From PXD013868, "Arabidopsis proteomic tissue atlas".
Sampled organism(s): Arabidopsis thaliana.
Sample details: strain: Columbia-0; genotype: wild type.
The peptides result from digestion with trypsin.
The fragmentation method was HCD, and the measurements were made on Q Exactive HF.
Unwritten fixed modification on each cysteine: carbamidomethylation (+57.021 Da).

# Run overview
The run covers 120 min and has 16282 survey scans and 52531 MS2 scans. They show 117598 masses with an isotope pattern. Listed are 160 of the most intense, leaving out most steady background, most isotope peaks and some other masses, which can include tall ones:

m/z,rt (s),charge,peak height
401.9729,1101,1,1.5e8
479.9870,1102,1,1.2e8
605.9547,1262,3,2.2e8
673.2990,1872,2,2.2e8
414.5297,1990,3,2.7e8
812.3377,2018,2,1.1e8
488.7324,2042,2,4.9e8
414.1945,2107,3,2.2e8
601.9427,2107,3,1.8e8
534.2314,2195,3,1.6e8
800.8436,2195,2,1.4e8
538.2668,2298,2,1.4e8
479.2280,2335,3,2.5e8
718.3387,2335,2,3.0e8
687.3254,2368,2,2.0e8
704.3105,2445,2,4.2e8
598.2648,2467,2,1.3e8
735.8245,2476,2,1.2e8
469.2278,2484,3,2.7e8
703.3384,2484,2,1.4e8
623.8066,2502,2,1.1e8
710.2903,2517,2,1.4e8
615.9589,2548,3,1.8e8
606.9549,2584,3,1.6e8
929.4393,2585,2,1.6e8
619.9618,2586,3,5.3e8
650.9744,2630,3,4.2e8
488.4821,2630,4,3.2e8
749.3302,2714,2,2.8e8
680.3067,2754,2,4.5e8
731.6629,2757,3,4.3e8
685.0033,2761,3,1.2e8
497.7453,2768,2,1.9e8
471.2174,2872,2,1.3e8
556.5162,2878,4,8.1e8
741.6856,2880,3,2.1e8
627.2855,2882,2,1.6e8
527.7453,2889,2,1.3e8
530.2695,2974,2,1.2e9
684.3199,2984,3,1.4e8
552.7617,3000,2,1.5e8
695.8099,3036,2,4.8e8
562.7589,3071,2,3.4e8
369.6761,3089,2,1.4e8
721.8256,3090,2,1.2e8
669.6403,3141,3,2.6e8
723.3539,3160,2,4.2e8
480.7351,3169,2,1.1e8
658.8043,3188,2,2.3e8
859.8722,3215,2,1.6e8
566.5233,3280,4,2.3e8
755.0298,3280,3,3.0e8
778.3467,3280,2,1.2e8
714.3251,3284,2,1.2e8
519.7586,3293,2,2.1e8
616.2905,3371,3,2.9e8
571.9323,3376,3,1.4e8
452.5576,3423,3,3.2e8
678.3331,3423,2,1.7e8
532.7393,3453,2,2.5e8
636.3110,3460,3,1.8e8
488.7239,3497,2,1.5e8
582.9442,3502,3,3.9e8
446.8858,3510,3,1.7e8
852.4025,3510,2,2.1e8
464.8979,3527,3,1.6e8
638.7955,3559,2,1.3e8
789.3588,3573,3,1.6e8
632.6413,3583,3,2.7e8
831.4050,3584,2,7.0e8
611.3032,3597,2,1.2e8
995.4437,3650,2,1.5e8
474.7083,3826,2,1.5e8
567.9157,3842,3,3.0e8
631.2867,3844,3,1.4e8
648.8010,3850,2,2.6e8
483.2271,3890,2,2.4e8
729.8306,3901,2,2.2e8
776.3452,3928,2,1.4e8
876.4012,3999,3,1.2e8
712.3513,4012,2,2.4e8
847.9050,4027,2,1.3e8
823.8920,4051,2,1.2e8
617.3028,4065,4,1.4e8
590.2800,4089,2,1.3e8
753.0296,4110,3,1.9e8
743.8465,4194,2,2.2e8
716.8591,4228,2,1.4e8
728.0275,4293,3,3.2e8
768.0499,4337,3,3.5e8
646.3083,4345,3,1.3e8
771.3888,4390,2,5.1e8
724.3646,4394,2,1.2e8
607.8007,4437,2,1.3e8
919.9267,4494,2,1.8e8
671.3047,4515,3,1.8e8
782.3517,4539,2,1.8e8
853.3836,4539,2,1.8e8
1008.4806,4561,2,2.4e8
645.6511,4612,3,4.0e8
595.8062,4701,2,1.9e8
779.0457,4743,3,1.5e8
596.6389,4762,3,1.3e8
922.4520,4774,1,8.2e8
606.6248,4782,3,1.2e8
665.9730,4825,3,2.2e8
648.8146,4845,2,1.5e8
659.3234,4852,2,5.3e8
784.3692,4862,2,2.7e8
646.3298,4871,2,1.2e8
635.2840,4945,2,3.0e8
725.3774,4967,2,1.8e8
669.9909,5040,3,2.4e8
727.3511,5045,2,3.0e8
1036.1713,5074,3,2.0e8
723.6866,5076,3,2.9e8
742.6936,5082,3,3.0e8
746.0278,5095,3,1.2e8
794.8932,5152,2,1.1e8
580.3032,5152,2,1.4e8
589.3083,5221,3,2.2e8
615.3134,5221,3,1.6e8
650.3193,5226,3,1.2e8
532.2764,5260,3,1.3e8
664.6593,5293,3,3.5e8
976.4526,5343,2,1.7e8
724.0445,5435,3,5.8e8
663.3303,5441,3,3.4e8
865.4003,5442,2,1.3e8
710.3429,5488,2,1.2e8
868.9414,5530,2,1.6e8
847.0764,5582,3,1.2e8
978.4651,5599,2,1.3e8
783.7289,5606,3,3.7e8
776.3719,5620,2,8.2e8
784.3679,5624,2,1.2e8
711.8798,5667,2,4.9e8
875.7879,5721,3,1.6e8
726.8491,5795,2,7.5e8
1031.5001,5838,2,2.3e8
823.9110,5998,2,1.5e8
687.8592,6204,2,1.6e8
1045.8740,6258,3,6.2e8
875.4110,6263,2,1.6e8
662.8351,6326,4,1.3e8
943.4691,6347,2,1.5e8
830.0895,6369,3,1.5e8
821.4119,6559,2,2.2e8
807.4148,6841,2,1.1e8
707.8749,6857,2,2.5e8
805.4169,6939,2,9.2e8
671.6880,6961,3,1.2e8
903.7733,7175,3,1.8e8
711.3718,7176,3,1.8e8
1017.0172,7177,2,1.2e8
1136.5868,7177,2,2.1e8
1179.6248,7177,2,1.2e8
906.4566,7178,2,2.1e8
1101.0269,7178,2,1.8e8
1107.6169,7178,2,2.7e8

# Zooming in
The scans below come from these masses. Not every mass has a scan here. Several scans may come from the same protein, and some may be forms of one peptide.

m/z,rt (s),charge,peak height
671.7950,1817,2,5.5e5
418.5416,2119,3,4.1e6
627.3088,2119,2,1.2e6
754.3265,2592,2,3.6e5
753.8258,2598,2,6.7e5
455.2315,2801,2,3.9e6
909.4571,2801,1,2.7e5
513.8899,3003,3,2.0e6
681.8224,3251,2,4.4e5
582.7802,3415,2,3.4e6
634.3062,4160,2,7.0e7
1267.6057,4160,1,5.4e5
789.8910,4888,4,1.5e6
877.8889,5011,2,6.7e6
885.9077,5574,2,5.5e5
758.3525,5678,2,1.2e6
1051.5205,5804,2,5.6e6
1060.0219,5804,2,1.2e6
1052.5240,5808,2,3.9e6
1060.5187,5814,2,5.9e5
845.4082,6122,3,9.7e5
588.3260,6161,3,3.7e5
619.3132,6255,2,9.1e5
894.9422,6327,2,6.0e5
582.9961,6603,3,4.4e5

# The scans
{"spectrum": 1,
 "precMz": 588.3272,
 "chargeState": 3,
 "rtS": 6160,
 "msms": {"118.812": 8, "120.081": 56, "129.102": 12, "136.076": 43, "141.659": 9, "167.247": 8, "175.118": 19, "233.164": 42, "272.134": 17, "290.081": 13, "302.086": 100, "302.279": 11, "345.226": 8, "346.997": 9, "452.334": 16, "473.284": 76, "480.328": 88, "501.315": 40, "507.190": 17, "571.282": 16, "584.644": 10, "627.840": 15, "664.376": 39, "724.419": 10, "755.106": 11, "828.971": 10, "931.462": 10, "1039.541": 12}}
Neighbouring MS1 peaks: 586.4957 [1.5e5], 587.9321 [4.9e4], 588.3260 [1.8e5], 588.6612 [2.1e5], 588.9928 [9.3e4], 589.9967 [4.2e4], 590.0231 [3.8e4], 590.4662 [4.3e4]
Peptide call: RIPIPM[Oxidation]FDLYGVGLR
Confidence in the match: 90%
Close rivals: none found
Source protein: 5'-methylthioadenosine nucleosidase (MTN1, Q9T0I8)
Ions assigned: 480.328 is b4; 120.081 is imm(F); 136.076 is imm(Y); 501.315 is y5; 664.376 is y6; 175.118 is y1; 507.190 is internal PM[Oxidation]FD; 452.334 is a4; 1039.541 is y9; 724.419 is b6; 345.226 is y3

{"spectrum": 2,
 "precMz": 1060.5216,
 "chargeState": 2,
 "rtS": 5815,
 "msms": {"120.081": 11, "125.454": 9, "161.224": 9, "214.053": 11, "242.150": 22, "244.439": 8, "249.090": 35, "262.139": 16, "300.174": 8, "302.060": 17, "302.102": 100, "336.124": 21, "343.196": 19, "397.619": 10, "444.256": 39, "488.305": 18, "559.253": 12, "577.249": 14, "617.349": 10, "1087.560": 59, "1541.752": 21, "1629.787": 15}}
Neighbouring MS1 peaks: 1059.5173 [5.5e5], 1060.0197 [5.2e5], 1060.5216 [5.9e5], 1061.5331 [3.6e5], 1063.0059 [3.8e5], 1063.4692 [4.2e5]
Peptide call: LQTM[Oxidation]SPDEIAEAQAELLDK selected as M+2
Confidence in the match: 90%
Close rivals: none found
Source protein: Transcriptional elongation regulator MINIYO (IYO, Q8GYU3)
Ions assigned: 1087.560 is y10; 242.150 is b2; 1541.752 is y14; 343.196 is b3; 488.305 is y4; 262.139 is y2; 559.253 is b5-H2O; 617.349 is y5

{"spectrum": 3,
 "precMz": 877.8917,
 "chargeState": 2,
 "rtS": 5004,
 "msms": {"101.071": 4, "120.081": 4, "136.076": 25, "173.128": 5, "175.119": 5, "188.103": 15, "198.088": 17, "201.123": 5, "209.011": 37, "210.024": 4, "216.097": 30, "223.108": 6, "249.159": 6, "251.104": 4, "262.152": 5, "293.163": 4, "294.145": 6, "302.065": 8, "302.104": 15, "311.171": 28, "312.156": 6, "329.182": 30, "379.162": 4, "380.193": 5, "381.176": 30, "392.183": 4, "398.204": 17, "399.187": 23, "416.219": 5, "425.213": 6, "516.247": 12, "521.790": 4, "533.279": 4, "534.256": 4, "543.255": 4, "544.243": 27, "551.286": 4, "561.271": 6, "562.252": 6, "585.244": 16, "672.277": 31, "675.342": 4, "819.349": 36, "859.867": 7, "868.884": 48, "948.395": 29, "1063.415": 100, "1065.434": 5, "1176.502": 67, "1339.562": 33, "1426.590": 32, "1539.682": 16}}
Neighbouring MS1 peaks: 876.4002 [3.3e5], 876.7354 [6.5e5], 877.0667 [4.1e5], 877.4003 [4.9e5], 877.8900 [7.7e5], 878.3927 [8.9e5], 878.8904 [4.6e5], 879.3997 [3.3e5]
Peptide call: QSLSYIDEFSCYSR
Confidence in the match: 99%
Close rivals: none found
Source protein: hypothetical protein (AT9943_LOCUS18402, A0A7G2F7C9)
Ions assigned: 1063.415 is y8; 1176.502 is y9; 868.884 is precursor-H2O^2+; 819.349 is y6; 1339.562 is y10; 1426.590 is y11; 672.277 is y5; 329.182 is b3; 216.097 is b2; 948.395 is y7; 311.171 is b3-H2O; 136.076 is imm(Y); 399.187 is b4-NH3; 398.204 is b4-H2O; 198.088 is b2-H2O; 1539.682 is y12; 585.244 is y4; 188.103 is a2; 562.252 is b5-NH3; 425.213 is y3; 561.271 is b5-H2O; 312.156 is b3-NH3; 223.108 is internal SY-CO; 416.219 is b4; 262.152 is y2; 201.123 is internal SL; 175.119 is y1; 173.128 is internal SL-CO; 251.104 is internal SY; 675.342 is b6-NH3; 392.183 is internal YID; 120.081 is imm(F); 101.071 is a1

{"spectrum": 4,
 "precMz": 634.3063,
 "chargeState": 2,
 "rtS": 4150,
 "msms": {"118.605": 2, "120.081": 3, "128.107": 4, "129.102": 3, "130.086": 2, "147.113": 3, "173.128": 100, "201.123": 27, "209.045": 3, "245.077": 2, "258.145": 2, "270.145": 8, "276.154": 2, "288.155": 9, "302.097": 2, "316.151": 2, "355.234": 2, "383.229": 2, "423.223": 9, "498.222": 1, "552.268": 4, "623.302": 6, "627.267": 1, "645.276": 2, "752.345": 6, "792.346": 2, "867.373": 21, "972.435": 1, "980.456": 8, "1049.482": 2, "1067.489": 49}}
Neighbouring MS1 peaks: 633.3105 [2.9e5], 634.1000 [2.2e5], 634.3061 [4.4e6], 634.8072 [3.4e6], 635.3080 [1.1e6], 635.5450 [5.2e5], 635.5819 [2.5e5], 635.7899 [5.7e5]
Peptide call: SISLDEAEFEK
Confidence in the match: 99%
Close rivals: none found
Source protein: Vacuolar protein sorting-associated protein 9A (VPS9A, Q9LT31)
Ions assigned: 173.128 is a2; 1067.489 is y9; 201.123 is b2; 867.373 is y7; 423.223 is y3; 288.155 is b3; 980.456 is y8; 270.145 is b3-H2O; 752.345 is y6; 623.302 is y5; 552.268 is y4; 147.113 is y1; 120.081 is imm(F); 129.102 is y1-H2O; 316.151 is internal SLD; 383.229 is b4-H2O; 1049.482 is y9-H2O; 130.086 is y1-NH3; 276.154 is y2; 258.145 is y2-H2O; 245.077 is internal DE

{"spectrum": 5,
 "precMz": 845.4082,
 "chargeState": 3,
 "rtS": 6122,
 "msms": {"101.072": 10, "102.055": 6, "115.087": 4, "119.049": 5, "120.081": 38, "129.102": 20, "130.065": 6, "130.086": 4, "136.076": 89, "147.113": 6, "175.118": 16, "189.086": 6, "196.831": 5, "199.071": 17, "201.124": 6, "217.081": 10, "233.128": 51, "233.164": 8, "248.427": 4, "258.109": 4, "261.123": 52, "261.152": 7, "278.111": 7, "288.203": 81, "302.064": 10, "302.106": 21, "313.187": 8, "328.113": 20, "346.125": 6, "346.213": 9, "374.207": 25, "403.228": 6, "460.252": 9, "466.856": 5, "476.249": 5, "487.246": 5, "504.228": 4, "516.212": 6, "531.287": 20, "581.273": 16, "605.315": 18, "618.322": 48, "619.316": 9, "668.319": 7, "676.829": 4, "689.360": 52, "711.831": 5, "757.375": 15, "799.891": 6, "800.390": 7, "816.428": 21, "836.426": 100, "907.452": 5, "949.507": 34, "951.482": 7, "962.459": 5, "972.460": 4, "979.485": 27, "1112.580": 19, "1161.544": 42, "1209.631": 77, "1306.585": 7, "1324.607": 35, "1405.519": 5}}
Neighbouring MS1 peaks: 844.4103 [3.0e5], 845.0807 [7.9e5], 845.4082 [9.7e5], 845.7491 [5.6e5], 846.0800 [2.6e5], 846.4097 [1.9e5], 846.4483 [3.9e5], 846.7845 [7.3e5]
Peptide call: DTEPSKVFQEYPYIFASAGDLR selected as M+1
Confidence in the match: 90%
Close rivals: none found
Source protein: Vacuolar protein sorting-associated protein 9A (VPS9A, Q9LT31)
Ions assigned: 836.426 is y8; 136.076 is imm(Y); 288.203 is y2; 1209.631 is y11; 689.360 is y7; 261.123 is internal YP; 233.128 is internal YP-CO; 618.322 is y6; 1161.544 is b10; 120.081 is imm(F); 1324.607 is b11; 949.507 is y9; 374.207 is internal PYI; 531.287 is y5; 328.113 is b3-H2O; 1112.580 is y10; 605.315 is y11^2+; 199.071 is b2-H2O; 581.273 is b10^2+; 175.118 is y1; 757.375 is b7; 217.081 is b2; 101.072 is imm(Q); 460.252 is y4; 313.187 is internal PSK; 1306.585 is b11-H2O; 189.086 is a2; 403.228 is y3; 346.125 is b3; 102.055 is imm(E); 258.109 is internal QE

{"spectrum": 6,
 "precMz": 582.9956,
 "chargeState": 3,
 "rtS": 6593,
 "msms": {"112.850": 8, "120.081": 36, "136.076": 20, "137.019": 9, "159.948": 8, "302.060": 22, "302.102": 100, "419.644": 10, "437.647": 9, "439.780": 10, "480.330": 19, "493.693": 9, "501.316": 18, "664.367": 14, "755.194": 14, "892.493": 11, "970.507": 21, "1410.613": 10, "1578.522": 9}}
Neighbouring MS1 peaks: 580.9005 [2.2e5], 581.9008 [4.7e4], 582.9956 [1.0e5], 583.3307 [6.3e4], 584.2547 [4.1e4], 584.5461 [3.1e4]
Relative to scan 1, this peptide measures about 15.99 Da lighter. The peaks in common include that scan's b4, y5 and y6.
Peptide call: RIPIPMFDLYGVGLR
Confidence in the match: 90%
Close rivals: none found
Source protein: 5'-methylthioadenosine nucleosidase (MTN1, Q9T0I8)
Ions assigned: 120.081 is imm(F); 970.507 is b8; 136.076 is imm(Y); 480.330 is b4; 501.316 is y5; 664.367 is y6; 892.493 is y8

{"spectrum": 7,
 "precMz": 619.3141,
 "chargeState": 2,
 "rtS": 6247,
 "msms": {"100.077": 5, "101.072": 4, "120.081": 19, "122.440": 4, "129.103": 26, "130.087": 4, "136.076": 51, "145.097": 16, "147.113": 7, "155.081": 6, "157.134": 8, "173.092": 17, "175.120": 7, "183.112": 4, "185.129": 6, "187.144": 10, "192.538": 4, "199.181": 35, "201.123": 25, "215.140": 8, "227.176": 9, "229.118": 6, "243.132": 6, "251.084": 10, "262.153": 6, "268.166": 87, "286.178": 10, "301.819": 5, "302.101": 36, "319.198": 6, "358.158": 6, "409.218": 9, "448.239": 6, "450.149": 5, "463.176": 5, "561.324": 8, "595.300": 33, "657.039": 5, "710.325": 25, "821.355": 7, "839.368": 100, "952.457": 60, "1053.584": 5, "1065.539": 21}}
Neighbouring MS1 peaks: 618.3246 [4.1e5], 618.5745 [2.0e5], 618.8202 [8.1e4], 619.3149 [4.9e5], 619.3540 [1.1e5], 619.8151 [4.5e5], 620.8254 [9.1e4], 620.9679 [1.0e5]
Peptide call: ATLIEDWFSR
Confidence in the match: 99%
Close rivals: none found
Source protein: T21E18.2 protein (T21E18.2, Q9LNE9)
Ions assigned: 839.368 is y6; 268.166 is b3-H2O; 952.457 is y7; 199.181 is internal LI-CO; 595.300 is y4; 710.325 is y5; 1065.539 is y8; 120.081 is imm(F); 173.092 is b2; 145.097 is a2; 286.178 is b3; 187.144 is internal TL-CO; 409.218 is y3; 227.176 is internal LI; 215.140 is internal TL; 175.120 is y1; 821.355 is y6-H2O; 262.153 is y2; 155.081 is b2-H2O; 243.132 is internal IE

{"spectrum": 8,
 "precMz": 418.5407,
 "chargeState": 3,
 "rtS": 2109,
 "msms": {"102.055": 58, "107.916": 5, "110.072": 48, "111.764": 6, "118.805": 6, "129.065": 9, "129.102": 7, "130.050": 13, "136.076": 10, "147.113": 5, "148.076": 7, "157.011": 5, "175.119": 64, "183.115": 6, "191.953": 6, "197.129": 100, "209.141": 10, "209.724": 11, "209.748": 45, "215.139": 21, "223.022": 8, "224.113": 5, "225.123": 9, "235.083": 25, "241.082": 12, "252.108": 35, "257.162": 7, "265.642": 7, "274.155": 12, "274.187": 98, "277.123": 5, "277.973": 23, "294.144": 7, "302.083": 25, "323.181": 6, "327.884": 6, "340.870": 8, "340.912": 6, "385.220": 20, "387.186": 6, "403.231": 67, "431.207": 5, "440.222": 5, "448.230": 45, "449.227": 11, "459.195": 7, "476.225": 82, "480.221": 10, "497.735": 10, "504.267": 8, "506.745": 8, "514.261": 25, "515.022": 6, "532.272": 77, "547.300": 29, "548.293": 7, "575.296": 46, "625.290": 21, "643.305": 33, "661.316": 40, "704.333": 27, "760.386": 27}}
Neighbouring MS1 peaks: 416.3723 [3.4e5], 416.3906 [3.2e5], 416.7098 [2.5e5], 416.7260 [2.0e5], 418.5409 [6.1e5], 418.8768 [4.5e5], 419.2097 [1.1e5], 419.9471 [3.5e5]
Peptide call: ELNHVEEEVR
Confidence in the match: 99%
Close rivals: none found
Source protein: Nuclear pore complex protein NUP96 (NUP96, Q8LLD0)
Ions assigned: 274.187 is y2; 476.225 is b4-H2O; 532.272 is y4; 403.231 is y3; 175.119 is y1; 102.055 is a1; 110.072 is imm(H); 575.296 is b5-H2O; 661.316 is y5; 252.108 is internal NH; 643.305 is y5-H2O; 760.386 is y6; 704.333 is b6-H2O; 514.261 is y4-H2O; 215.139 is a2; 385.220 is y3-H2O; 449.227 is y7^2+; 497.735 is y8-NH3^2+; 480.221 is internal NHVE; 225.123 is b2-H2O; 257.162 is y2-NH3; 440.222 is y7-H2O^2+; 224.113 is internal NH-CO

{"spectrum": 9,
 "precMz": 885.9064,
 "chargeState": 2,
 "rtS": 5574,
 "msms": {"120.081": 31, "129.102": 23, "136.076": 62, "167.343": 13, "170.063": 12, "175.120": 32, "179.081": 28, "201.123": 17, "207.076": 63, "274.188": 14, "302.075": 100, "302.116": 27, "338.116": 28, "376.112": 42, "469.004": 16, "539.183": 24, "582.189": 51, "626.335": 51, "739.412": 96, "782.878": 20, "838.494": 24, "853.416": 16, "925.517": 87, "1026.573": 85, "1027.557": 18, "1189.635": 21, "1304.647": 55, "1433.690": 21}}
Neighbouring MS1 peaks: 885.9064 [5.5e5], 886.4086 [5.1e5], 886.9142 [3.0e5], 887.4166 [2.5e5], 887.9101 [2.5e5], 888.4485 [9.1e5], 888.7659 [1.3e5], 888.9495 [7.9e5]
Peptide call: [Carbamyl]-YMEDYTSVITNHVR
Confidence in the match: 90%
Close rivals: none found
Source protein: Histone acetyltransferase type B catalytic subunit (HAG2, Q9FJT8)
Ions assigned: 739.412 is y6; 925.517 is y8; 1026.573 is y9; 207.076 is b1; 136.076 is imm(Y); 1304.647 is y11; 626.335 is y5; 582.189 is b4; 175.120 is y1; 338.116 is b2; 179.081 is a1; 539.183 is internal MEDY; 838.494 is y7; 1433.690 is y12; 1189.635 is y10; 782.878 is y13^2+; 274.188 is y2

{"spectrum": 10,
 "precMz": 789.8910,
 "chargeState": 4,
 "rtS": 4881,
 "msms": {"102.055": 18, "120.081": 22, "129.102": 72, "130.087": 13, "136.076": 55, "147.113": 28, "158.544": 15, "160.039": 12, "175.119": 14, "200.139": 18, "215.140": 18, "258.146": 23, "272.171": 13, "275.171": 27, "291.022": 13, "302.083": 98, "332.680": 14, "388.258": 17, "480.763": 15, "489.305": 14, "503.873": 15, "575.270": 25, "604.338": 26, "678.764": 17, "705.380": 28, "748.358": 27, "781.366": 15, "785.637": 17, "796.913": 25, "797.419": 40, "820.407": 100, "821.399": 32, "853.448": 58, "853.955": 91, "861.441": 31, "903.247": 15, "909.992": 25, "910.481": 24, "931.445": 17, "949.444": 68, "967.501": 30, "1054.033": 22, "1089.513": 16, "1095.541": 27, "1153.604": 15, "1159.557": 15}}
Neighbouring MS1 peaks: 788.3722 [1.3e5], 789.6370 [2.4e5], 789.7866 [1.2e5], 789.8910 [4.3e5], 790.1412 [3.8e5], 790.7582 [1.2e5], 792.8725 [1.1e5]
Peptide call: YSAKPSNIVAFREEILDDGTEDTDTIQK selected as M+1
Confidence in the match: 99%
Close rivals: none found
Source protein: Transcriptional elongation regulator MINIYO (IYO, Q8GYU3)
Ions assigned: 820.407 is y7; 853.955 is b15^2+ M+1; 129.102 is y1-H2O; 949.444 is y8; 853.448 is b15^2+; 136.076 is imm(Y); 797.419 is b14^2+ M+1; 861.441 is b8; 967.501 is b17^2+; 147.113 is y1; 705.380 is y6; 748.358 is b7; 275.171 is y2; 1095.541 is b20-NH3^2+; 604.338 is y5; 909.992 is b16^2+; 796.913 is b14^2+; 258.146 is y2-NH3; 120.081 is imm(F); 102.055 is imm(E); 200.139 is internal AK; 215.140 is internal TI; 388.258 is y3; 931.445 is y8-H2O; 1089.513 is y10-H2O; 480.763 is b9^2+; 1159.557 is b21-H2O^2+; 489.305 is y4; 130.087 is y1-NH3

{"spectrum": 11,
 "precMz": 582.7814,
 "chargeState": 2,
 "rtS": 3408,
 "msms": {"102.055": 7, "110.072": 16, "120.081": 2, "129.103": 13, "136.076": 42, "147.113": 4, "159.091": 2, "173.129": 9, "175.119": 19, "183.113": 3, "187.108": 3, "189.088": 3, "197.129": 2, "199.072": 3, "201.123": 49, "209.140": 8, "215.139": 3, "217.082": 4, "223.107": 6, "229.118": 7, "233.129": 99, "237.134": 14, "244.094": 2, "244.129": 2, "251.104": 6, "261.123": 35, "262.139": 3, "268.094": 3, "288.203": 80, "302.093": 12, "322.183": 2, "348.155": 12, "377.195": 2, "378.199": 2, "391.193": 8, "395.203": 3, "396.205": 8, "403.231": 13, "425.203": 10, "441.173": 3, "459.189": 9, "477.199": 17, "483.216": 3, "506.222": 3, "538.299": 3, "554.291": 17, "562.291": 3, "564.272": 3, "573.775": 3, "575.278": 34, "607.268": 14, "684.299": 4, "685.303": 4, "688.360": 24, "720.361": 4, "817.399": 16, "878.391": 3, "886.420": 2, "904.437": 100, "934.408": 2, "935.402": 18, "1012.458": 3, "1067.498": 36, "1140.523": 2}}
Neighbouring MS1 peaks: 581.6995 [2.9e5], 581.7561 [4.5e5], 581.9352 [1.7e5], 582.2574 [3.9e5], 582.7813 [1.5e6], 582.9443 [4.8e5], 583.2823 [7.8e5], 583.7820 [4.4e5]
Peptide call: PYSEIGDDLR
Confidence in the match: 99%
Close rivals: none found
Source protein: Dicer-like protein 4 (DCL4, P84634)
Ions assigned: 904.437 is y8; 233.129 is a2; 288.203 is y2; 136.076 is imm(Y); 1067.498 is y9; 261.123 is b2; 575.278 is y5; 688.360 is y6; 175.119 is y1; 477.199 is b4; 817.399 is y7; 403.231 is y3; 348.155 is b3; 459.189 is b4-H2O; 229.118 is internal DL; 102.055 is imm(E); 251.104 is internal YS; 223.107 is internal YS-CO; 217.082 is internal SE; 199.072 is internal SE-H2O; 189.088 is internal SE-CO; 573.775 is precursor-H2O^2+; 886.420 is y8-H2O
Further peaks fit a co-eluting peptide: LSDKYQEYITDSER, charge 3, m/z 582.95; its peaks: 201.123 is b2; 391.193 is y3; 506.222 is y4; 607.268 is y5; 1012.458 is y8; 1140.523 is y9

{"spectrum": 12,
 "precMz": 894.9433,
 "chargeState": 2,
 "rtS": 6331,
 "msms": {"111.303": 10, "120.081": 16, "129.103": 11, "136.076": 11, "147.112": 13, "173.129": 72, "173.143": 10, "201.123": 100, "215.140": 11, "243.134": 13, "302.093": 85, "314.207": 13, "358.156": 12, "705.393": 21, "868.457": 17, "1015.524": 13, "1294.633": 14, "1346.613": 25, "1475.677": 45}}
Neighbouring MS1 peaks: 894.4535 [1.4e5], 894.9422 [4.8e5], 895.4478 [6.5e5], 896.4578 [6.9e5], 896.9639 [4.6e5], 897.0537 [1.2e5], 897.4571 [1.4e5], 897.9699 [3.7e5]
Peptide call: SLIEDDTFYSMNLLK
Confidence in the match: 99%
Close rivals: none found
Source protein: hypothetical protein (AT9943_LOCUS14487, A0A7G2EV87)
Ions assigned: 201.123 is b2; 173.129 is a2; 1475.677 is y12; 1346.613 is y11; 705.393 is y6; 868.457 is y7; 120.081 is imm(F); 243.134 is internal IE; 1015.524 is y8; 147.112 is y1; 314.207 is b3; 215.140 is internal IE-CO; 129.103 is y1-H2O; 136.076 is imm(Y)

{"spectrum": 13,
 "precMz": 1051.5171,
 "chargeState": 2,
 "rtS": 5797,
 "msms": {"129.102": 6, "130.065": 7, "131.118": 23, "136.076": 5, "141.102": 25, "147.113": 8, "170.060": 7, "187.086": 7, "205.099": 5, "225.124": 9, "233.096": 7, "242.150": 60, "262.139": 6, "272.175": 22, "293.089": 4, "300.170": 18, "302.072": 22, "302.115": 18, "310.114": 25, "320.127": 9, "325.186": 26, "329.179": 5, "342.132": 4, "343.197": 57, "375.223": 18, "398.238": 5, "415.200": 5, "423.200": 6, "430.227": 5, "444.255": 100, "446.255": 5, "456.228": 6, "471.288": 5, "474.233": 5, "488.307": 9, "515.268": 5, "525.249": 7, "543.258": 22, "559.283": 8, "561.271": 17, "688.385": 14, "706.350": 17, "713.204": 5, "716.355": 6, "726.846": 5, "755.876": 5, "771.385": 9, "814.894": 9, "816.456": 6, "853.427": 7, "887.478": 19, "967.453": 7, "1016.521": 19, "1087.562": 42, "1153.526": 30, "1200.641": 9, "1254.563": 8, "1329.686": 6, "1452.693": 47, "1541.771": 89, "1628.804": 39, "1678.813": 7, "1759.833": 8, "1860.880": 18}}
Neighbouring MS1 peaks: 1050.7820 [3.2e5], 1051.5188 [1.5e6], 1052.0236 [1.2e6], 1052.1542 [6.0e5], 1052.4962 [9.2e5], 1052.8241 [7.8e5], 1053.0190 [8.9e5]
Peptide call: LQTMSPDEIAEAQAELLDK
Confidence in the match: 99%
Close rivals: none found
Source protein: Transcriptional elongation regulator MINIYO (IYO, Q8GYU3)
Ions assigned: 1541.771 is y14; 242.150 is b2; 343.197 is b3; 1087.562 is y10; 1628.804 is y15; 325.186 is b3-H2O; 543.258 is b5-H2O; 1016.521 is y9; 887.478 is y8; 1860.880 is y17; 302.115 is internal TMS-H2O; 375.223 is y3; 561.271 is b5; 688.385 is y6; 488.307 is y4; 225.124 is b2-NH3; 771.385 is y14^2+; 814.894 is y15^2+; 320.127 is internal TMS; 1200.641 is y11; 147.113 is y1; 1759.833 is y16; 233.096 is internal TM; 129.102 is y1-H2O; 816.456 is y7; 1329.686 is y12; 262.139 is y2; 456.228 is b4-H2O; 474.233 is b4; 471.288 is y4-NH3; 205.099 is internal TM-CO

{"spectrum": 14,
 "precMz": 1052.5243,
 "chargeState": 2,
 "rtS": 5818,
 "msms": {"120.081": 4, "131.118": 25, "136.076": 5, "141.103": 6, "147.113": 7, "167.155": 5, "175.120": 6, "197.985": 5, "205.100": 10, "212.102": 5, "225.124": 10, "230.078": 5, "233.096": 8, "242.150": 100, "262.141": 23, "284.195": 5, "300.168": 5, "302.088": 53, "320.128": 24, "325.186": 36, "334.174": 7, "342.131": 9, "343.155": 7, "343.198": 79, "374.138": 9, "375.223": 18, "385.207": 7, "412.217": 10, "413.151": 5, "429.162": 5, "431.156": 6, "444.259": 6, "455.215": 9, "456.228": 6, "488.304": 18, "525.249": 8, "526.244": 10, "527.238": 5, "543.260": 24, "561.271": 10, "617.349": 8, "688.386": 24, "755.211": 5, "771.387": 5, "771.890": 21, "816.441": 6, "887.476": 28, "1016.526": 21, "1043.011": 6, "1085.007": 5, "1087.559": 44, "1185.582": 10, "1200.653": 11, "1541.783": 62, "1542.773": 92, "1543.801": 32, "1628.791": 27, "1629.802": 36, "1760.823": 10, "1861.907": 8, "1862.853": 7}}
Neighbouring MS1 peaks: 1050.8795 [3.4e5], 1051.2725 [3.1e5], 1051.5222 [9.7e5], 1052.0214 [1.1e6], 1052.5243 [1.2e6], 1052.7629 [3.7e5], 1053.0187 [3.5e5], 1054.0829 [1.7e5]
Peptide call: LQTMSPDEIAEAQAELLDK selected as M+2
Confidence in the match: 99%
Close rivals: none found
Source protein: Transcriptional elongation regulator MINIYO (IYO, Q8GYU3)
Ions assigned: 242.150 is b2; 343.198 is b3; 1541.783 is y14; 1087.559 is y10; 325.186 is b3-H2O; 1629.802 is y15 M+1; 887.476 is y8; 1628.791 is y15; 320.128 is internal TMS; 543.260 is b5-H2O; 688.386 is y6; 262.141 is y2; 771.890 is y14^2+ M+1; 1016.526 is y9; 488.304 is y4; 375.223 is y3; 1200.653 is y11; 561.271 is b5; 205.100 is internal TM-CO; 225.124 is b2-NH3; 455.215 is internal PDEI; 342.131 is internal PDE; 233.096 is internal TM; 617.349 is y5; 385.207 is internal IAEA; 147.113 is y1; 456.228 is b4-H2O; 431.156 is internal MSPD; 816.441 is y7; 1043.011 is precursor-NH3^2+; 771.387 is y14^2+; 429.162 is internal SPDE

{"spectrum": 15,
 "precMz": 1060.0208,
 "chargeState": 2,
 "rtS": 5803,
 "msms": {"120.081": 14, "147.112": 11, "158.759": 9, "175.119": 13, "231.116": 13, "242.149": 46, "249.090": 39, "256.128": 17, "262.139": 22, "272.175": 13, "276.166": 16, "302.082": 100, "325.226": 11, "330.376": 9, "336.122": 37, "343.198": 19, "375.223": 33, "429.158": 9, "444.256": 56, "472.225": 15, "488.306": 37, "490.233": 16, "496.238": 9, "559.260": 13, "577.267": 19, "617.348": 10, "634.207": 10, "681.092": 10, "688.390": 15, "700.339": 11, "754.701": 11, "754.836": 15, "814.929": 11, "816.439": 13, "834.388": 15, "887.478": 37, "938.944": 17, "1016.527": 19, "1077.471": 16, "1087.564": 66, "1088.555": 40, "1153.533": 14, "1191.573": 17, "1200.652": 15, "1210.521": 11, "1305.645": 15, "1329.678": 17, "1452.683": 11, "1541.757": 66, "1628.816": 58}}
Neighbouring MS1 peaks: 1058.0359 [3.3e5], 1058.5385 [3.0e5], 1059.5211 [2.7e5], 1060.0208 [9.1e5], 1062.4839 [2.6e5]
Peptide call: LQTM[Oxidation]SPDEIAEAQAELLDK selected as M+1
Confidence in the match: 99%
Close rivals: none found
Source protein: Transcriptional elongation regulator MINIYO (IYO, Q8GYU3)
Ions assigned: 1541.757 is y14; 1087.564 is y10; 1628.816 is y15; 242.149 is b2; 249.090 is internal TM[Oxidation]; 336.122 is internal TM[Oxidation]S; 887.478 is y8; 488.306 is y4; 375.223 is y3; 262.139 is y2; 343.198 is b3; 1016.527 is y9; 577.267 is b5; 938.944 is y17^2+; 1329.678 is y12; 490.233 is b4; 688.390 is y6; 472.225 is b4-H2O; 1200.652 is y11; 559.260 is b5-H2O; 816.439 is y7; 147.112 is y1; 617.348 is y5; 429.158 is internal SPDE

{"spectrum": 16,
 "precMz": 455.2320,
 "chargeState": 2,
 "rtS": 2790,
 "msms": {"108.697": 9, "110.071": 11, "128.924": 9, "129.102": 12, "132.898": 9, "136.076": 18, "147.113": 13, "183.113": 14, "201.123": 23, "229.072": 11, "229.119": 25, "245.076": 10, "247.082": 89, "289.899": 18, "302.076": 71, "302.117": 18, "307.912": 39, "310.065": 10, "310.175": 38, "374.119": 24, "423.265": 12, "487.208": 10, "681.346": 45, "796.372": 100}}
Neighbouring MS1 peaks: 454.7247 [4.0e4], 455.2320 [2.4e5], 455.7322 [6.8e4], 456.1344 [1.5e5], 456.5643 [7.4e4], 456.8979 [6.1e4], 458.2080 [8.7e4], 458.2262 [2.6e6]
Peptide call: LDEELYK
Confidence in the match: 99%
Close rivals: none found
Source protein: Dicer-like protein 4 (DCL4, P84634)
Ions assigned: 796.372 is y6; 681.346 is y5; 310.175 is y2; 229.119 is b2; 374.119 is internal DEE; 201.123 is a2; 136.076 is imm(Y); 147.113 is y1; 129.102 is y1-H2O; 423.265 is y3; 487.208 is b4; 245.076 is internal DE

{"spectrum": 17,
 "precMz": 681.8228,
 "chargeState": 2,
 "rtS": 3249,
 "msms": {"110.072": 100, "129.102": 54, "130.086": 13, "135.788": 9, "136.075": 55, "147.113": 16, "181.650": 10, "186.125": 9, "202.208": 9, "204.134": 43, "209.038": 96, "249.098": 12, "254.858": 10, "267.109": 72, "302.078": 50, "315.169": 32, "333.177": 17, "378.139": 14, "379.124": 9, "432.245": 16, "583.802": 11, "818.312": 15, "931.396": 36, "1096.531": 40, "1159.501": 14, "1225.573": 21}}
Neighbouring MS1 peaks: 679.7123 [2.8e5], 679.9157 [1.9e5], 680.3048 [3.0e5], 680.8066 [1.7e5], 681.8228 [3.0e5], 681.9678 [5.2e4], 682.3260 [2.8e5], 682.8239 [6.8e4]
Peptide call: HEEYGAMLVEGK
Confidence in the match: 99%
Close rivals: none found
Source protein: Vacuolar protein sorting-associated protein 9A (VPS9A, Q9LT31)
Ions assigned: 110.072 is imm(H); 267.109 is b2; 136.075 is imm(Y); 129.102 is y1-H2O; 204.134 is y2; 1096.531 is y10; 931.396 is b8; 315.169 is y3-H2O; 1225.573 is y11; 333.177 is y3; 147.113 is y1; 432.245 is y4; 818.312 is b7; 378.139 is b3-H2O; 1159.501 is b10; 130.086 is y1-NH3; 249.098 is b2-H2O; 186.125 is y2-H2O

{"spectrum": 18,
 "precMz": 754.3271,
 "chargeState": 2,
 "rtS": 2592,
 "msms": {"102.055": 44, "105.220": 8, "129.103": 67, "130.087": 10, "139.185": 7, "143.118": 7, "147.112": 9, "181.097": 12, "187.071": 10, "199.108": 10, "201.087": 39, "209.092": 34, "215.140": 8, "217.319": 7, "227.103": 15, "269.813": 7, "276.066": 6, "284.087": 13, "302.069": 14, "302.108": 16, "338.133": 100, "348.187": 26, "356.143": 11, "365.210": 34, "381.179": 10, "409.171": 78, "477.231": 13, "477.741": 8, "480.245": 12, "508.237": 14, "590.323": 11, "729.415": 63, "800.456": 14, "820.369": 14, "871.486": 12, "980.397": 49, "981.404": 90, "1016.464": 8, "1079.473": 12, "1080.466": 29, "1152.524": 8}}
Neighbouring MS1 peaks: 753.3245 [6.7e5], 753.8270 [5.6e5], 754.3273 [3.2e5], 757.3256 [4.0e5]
Peptide call: EPEAVCDDIESNK selected as M+2
Confidence in the match: 99%
Close rivals: none found
Source protein: T21E18.2 protein (T21E18.2, Q9LNE9)
Ions assigned: 338.133 is b3-H2O; 981.404 is y8 M+1; 409.171 is b4-H2O; 129.103 is y1-H2O; 980.397 is y8; 102.055 is a1; 201.087 is internal EA; 209.092 is b2-H2O; 348.187 is y3; 227.103 is b2; 820.369 is y7; 508.237 is b5-H2O; 477.231 is y4; 1079.473 is y9; 356.143 is b3; 590.323 is y5; 199.108 is a2; 130.087 is y1-NH3; 147.112 is y1; 276.066 is internal CD

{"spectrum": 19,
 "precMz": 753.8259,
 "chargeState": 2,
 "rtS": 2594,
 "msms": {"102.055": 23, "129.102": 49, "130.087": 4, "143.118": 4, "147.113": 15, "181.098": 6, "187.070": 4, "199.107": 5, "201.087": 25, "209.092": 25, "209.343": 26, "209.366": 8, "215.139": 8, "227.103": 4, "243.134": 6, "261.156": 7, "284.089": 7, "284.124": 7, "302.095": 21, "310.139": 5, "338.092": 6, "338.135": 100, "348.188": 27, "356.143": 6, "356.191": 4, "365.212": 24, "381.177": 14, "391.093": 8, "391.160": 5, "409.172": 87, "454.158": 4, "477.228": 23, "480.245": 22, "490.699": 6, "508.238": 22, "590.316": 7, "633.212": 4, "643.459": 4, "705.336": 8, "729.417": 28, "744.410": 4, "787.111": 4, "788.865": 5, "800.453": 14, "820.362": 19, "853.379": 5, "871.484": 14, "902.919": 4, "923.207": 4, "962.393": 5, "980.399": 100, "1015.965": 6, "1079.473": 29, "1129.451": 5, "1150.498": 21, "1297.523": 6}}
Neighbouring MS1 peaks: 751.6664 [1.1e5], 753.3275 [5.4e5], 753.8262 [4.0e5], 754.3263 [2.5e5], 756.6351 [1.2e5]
Peptide call: EPEAVCDDIESNK selected as M+1
Confidence in the match: 99%
Close rivals: none found
Source protein: T21E18.2 protein (T21E18.2, Q9LNE9)
Ions assigned: 338.135 is b3-H2O; 980.399 is y8; 409.172 is b4-H2O; 129.102 is y1-H2O; 1079.473 is y9; 348.188 is y3; 201.087 is internal EA; 209.092 is b2-H2O; 102.055 is a1; 477.228 is y4; 508.238 is b5-H2O; 1150.498 is y10; 820.362 is y7; 147.113 is y1; 215.139 is internal IE-CO; 705.336 is y6; 391.093 is internal CDD; 261.156 is y2; 590.316 is y5; 243.134 is internal IE; 356.143 is b3; 490.699 is y8^2+; 199.107 is a2; 962.393 is y8-H2O; 227.103 is b2; 130.087 is y1-NH3

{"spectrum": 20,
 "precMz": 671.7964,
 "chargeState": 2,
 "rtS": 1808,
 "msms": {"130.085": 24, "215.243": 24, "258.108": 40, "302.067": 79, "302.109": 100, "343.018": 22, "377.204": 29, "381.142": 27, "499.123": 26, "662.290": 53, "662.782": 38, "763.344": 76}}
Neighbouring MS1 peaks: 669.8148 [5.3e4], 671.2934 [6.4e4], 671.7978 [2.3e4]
Peptide call: QEASYEDAATEK selected as M+1
Confidence in the match: 75%
Close rivals: none found
Source protein: Transcription initiation factor TFIID subunit 15b (TAF15B, Q94KD0), if the peptide is right
Ions assigned: 763.344 is y7; 662.290 is precursor-H2O^2+; 258.108 is b2; 662.782 is precursor-NH3^2+; 377.204 is y3; 130.085 is y1-NH3

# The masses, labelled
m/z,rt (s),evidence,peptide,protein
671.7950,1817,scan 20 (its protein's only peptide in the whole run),QEASYEDAATEK selected as M+1 (uncertain),"TAF15B, if the peptide is right (rests on one peptide)"
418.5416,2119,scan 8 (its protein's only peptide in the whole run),ELNHVEEEVR,NUP96 (rests on one peptide)
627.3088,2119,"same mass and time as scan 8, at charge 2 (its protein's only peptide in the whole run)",ELNHVEEEVR,NUP96 (rests on one peptide)
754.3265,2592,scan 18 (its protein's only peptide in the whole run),EPEAVCDDIESNK selected as M+2,T21E18.2 (rests on one peptide)
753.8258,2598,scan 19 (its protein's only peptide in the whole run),EPEAVCDDIESNK selected as M+1,T21E18.2 (rests on one peptide)
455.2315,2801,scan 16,LDEELYK,DCL4
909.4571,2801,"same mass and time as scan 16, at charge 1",LDEELYK,DCL4
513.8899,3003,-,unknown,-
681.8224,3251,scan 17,HEEYGAMLVEGK,VPS9A
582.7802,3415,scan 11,PYSEIGDDLR,DCL4
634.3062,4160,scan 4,SISLDEAEFEK,VPS9A
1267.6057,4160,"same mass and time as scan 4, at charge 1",SISLDEAEFEK,VPS9A
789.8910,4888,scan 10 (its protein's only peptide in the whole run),YSAKPSNIVAFREEILDDGTEDTDTIQK selected as M+1,IYO (rests on one peptide)
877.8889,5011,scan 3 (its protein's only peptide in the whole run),QSLSYIDEFSCYSR,hypothetical protein (A0A7G2F7C9) (rests on one peptide)
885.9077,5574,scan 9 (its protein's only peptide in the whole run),[Carbamyl]-YMEDYTSVITNHVR,HAG2 (rests on one peptide)
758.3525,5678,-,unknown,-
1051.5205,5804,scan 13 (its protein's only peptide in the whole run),LQTMSPDEIAEAQAELLDK,IYO (rests on one peptide)
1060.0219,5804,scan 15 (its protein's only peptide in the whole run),LQTM[Oxidation]SPDEIAEAQAELLDK selected as M+1,IYO (rests on one peptide)
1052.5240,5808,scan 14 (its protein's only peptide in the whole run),LQTMSPDEIAEAQAELLDK selected as M+2,IYO (rests on one peptide)
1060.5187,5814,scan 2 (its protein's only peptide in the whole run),LQTM[Oxidation]SPDEIAEAQAELLDK selected as M+2,IYO (rests on one peptide)
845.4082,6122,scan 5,DTEPSKVFQEYPYIFASAGDLR selected as M+1,VPS9A
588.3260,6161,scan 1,RIPIPM[Oxidation]FDLYGVGLR,MTN1
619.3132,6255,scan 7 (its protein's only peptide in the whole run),ATLIEDWFSR,T21E18.2 (rests on one peptide)
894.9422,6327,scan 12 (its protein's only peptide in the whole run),SLIEDDTFYSMNLLK,hypothetical protein (A0A7G2EV87) (rests on one peptide)
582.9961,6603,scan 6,RIPIPMFDLYGVGLR,MTN1

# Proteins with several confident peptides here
- Scans 2, 10, 13, 14 and 15: 2 peptides of Transcriptional elongation regulator MINIYO (IYO, Q8GYU3). These scans cover residues 219-237 and 505-532 of its 1465 residues.
- Scans 4, 5 and 17: 3 peptides of Vacuolar protein sorting-associated protein 9A (VPS9A, Q9LT31). These scans cover residues 244-254, 344-365 and 457-468 of its 520 residues.
- Scans 7, 18 and 19: 2 peptides of T21E18.2 protein (T21E18.2, Q9LNE9). These scans cover residues 1279-1288 and 1299-1311 of its 1628 residues.
- Scans 11 and 16: 2 peptides of Dicer-like protein 4 (DCL4, P84634). These scans cover residues 63-72 and 637-643 of its 1702 residues.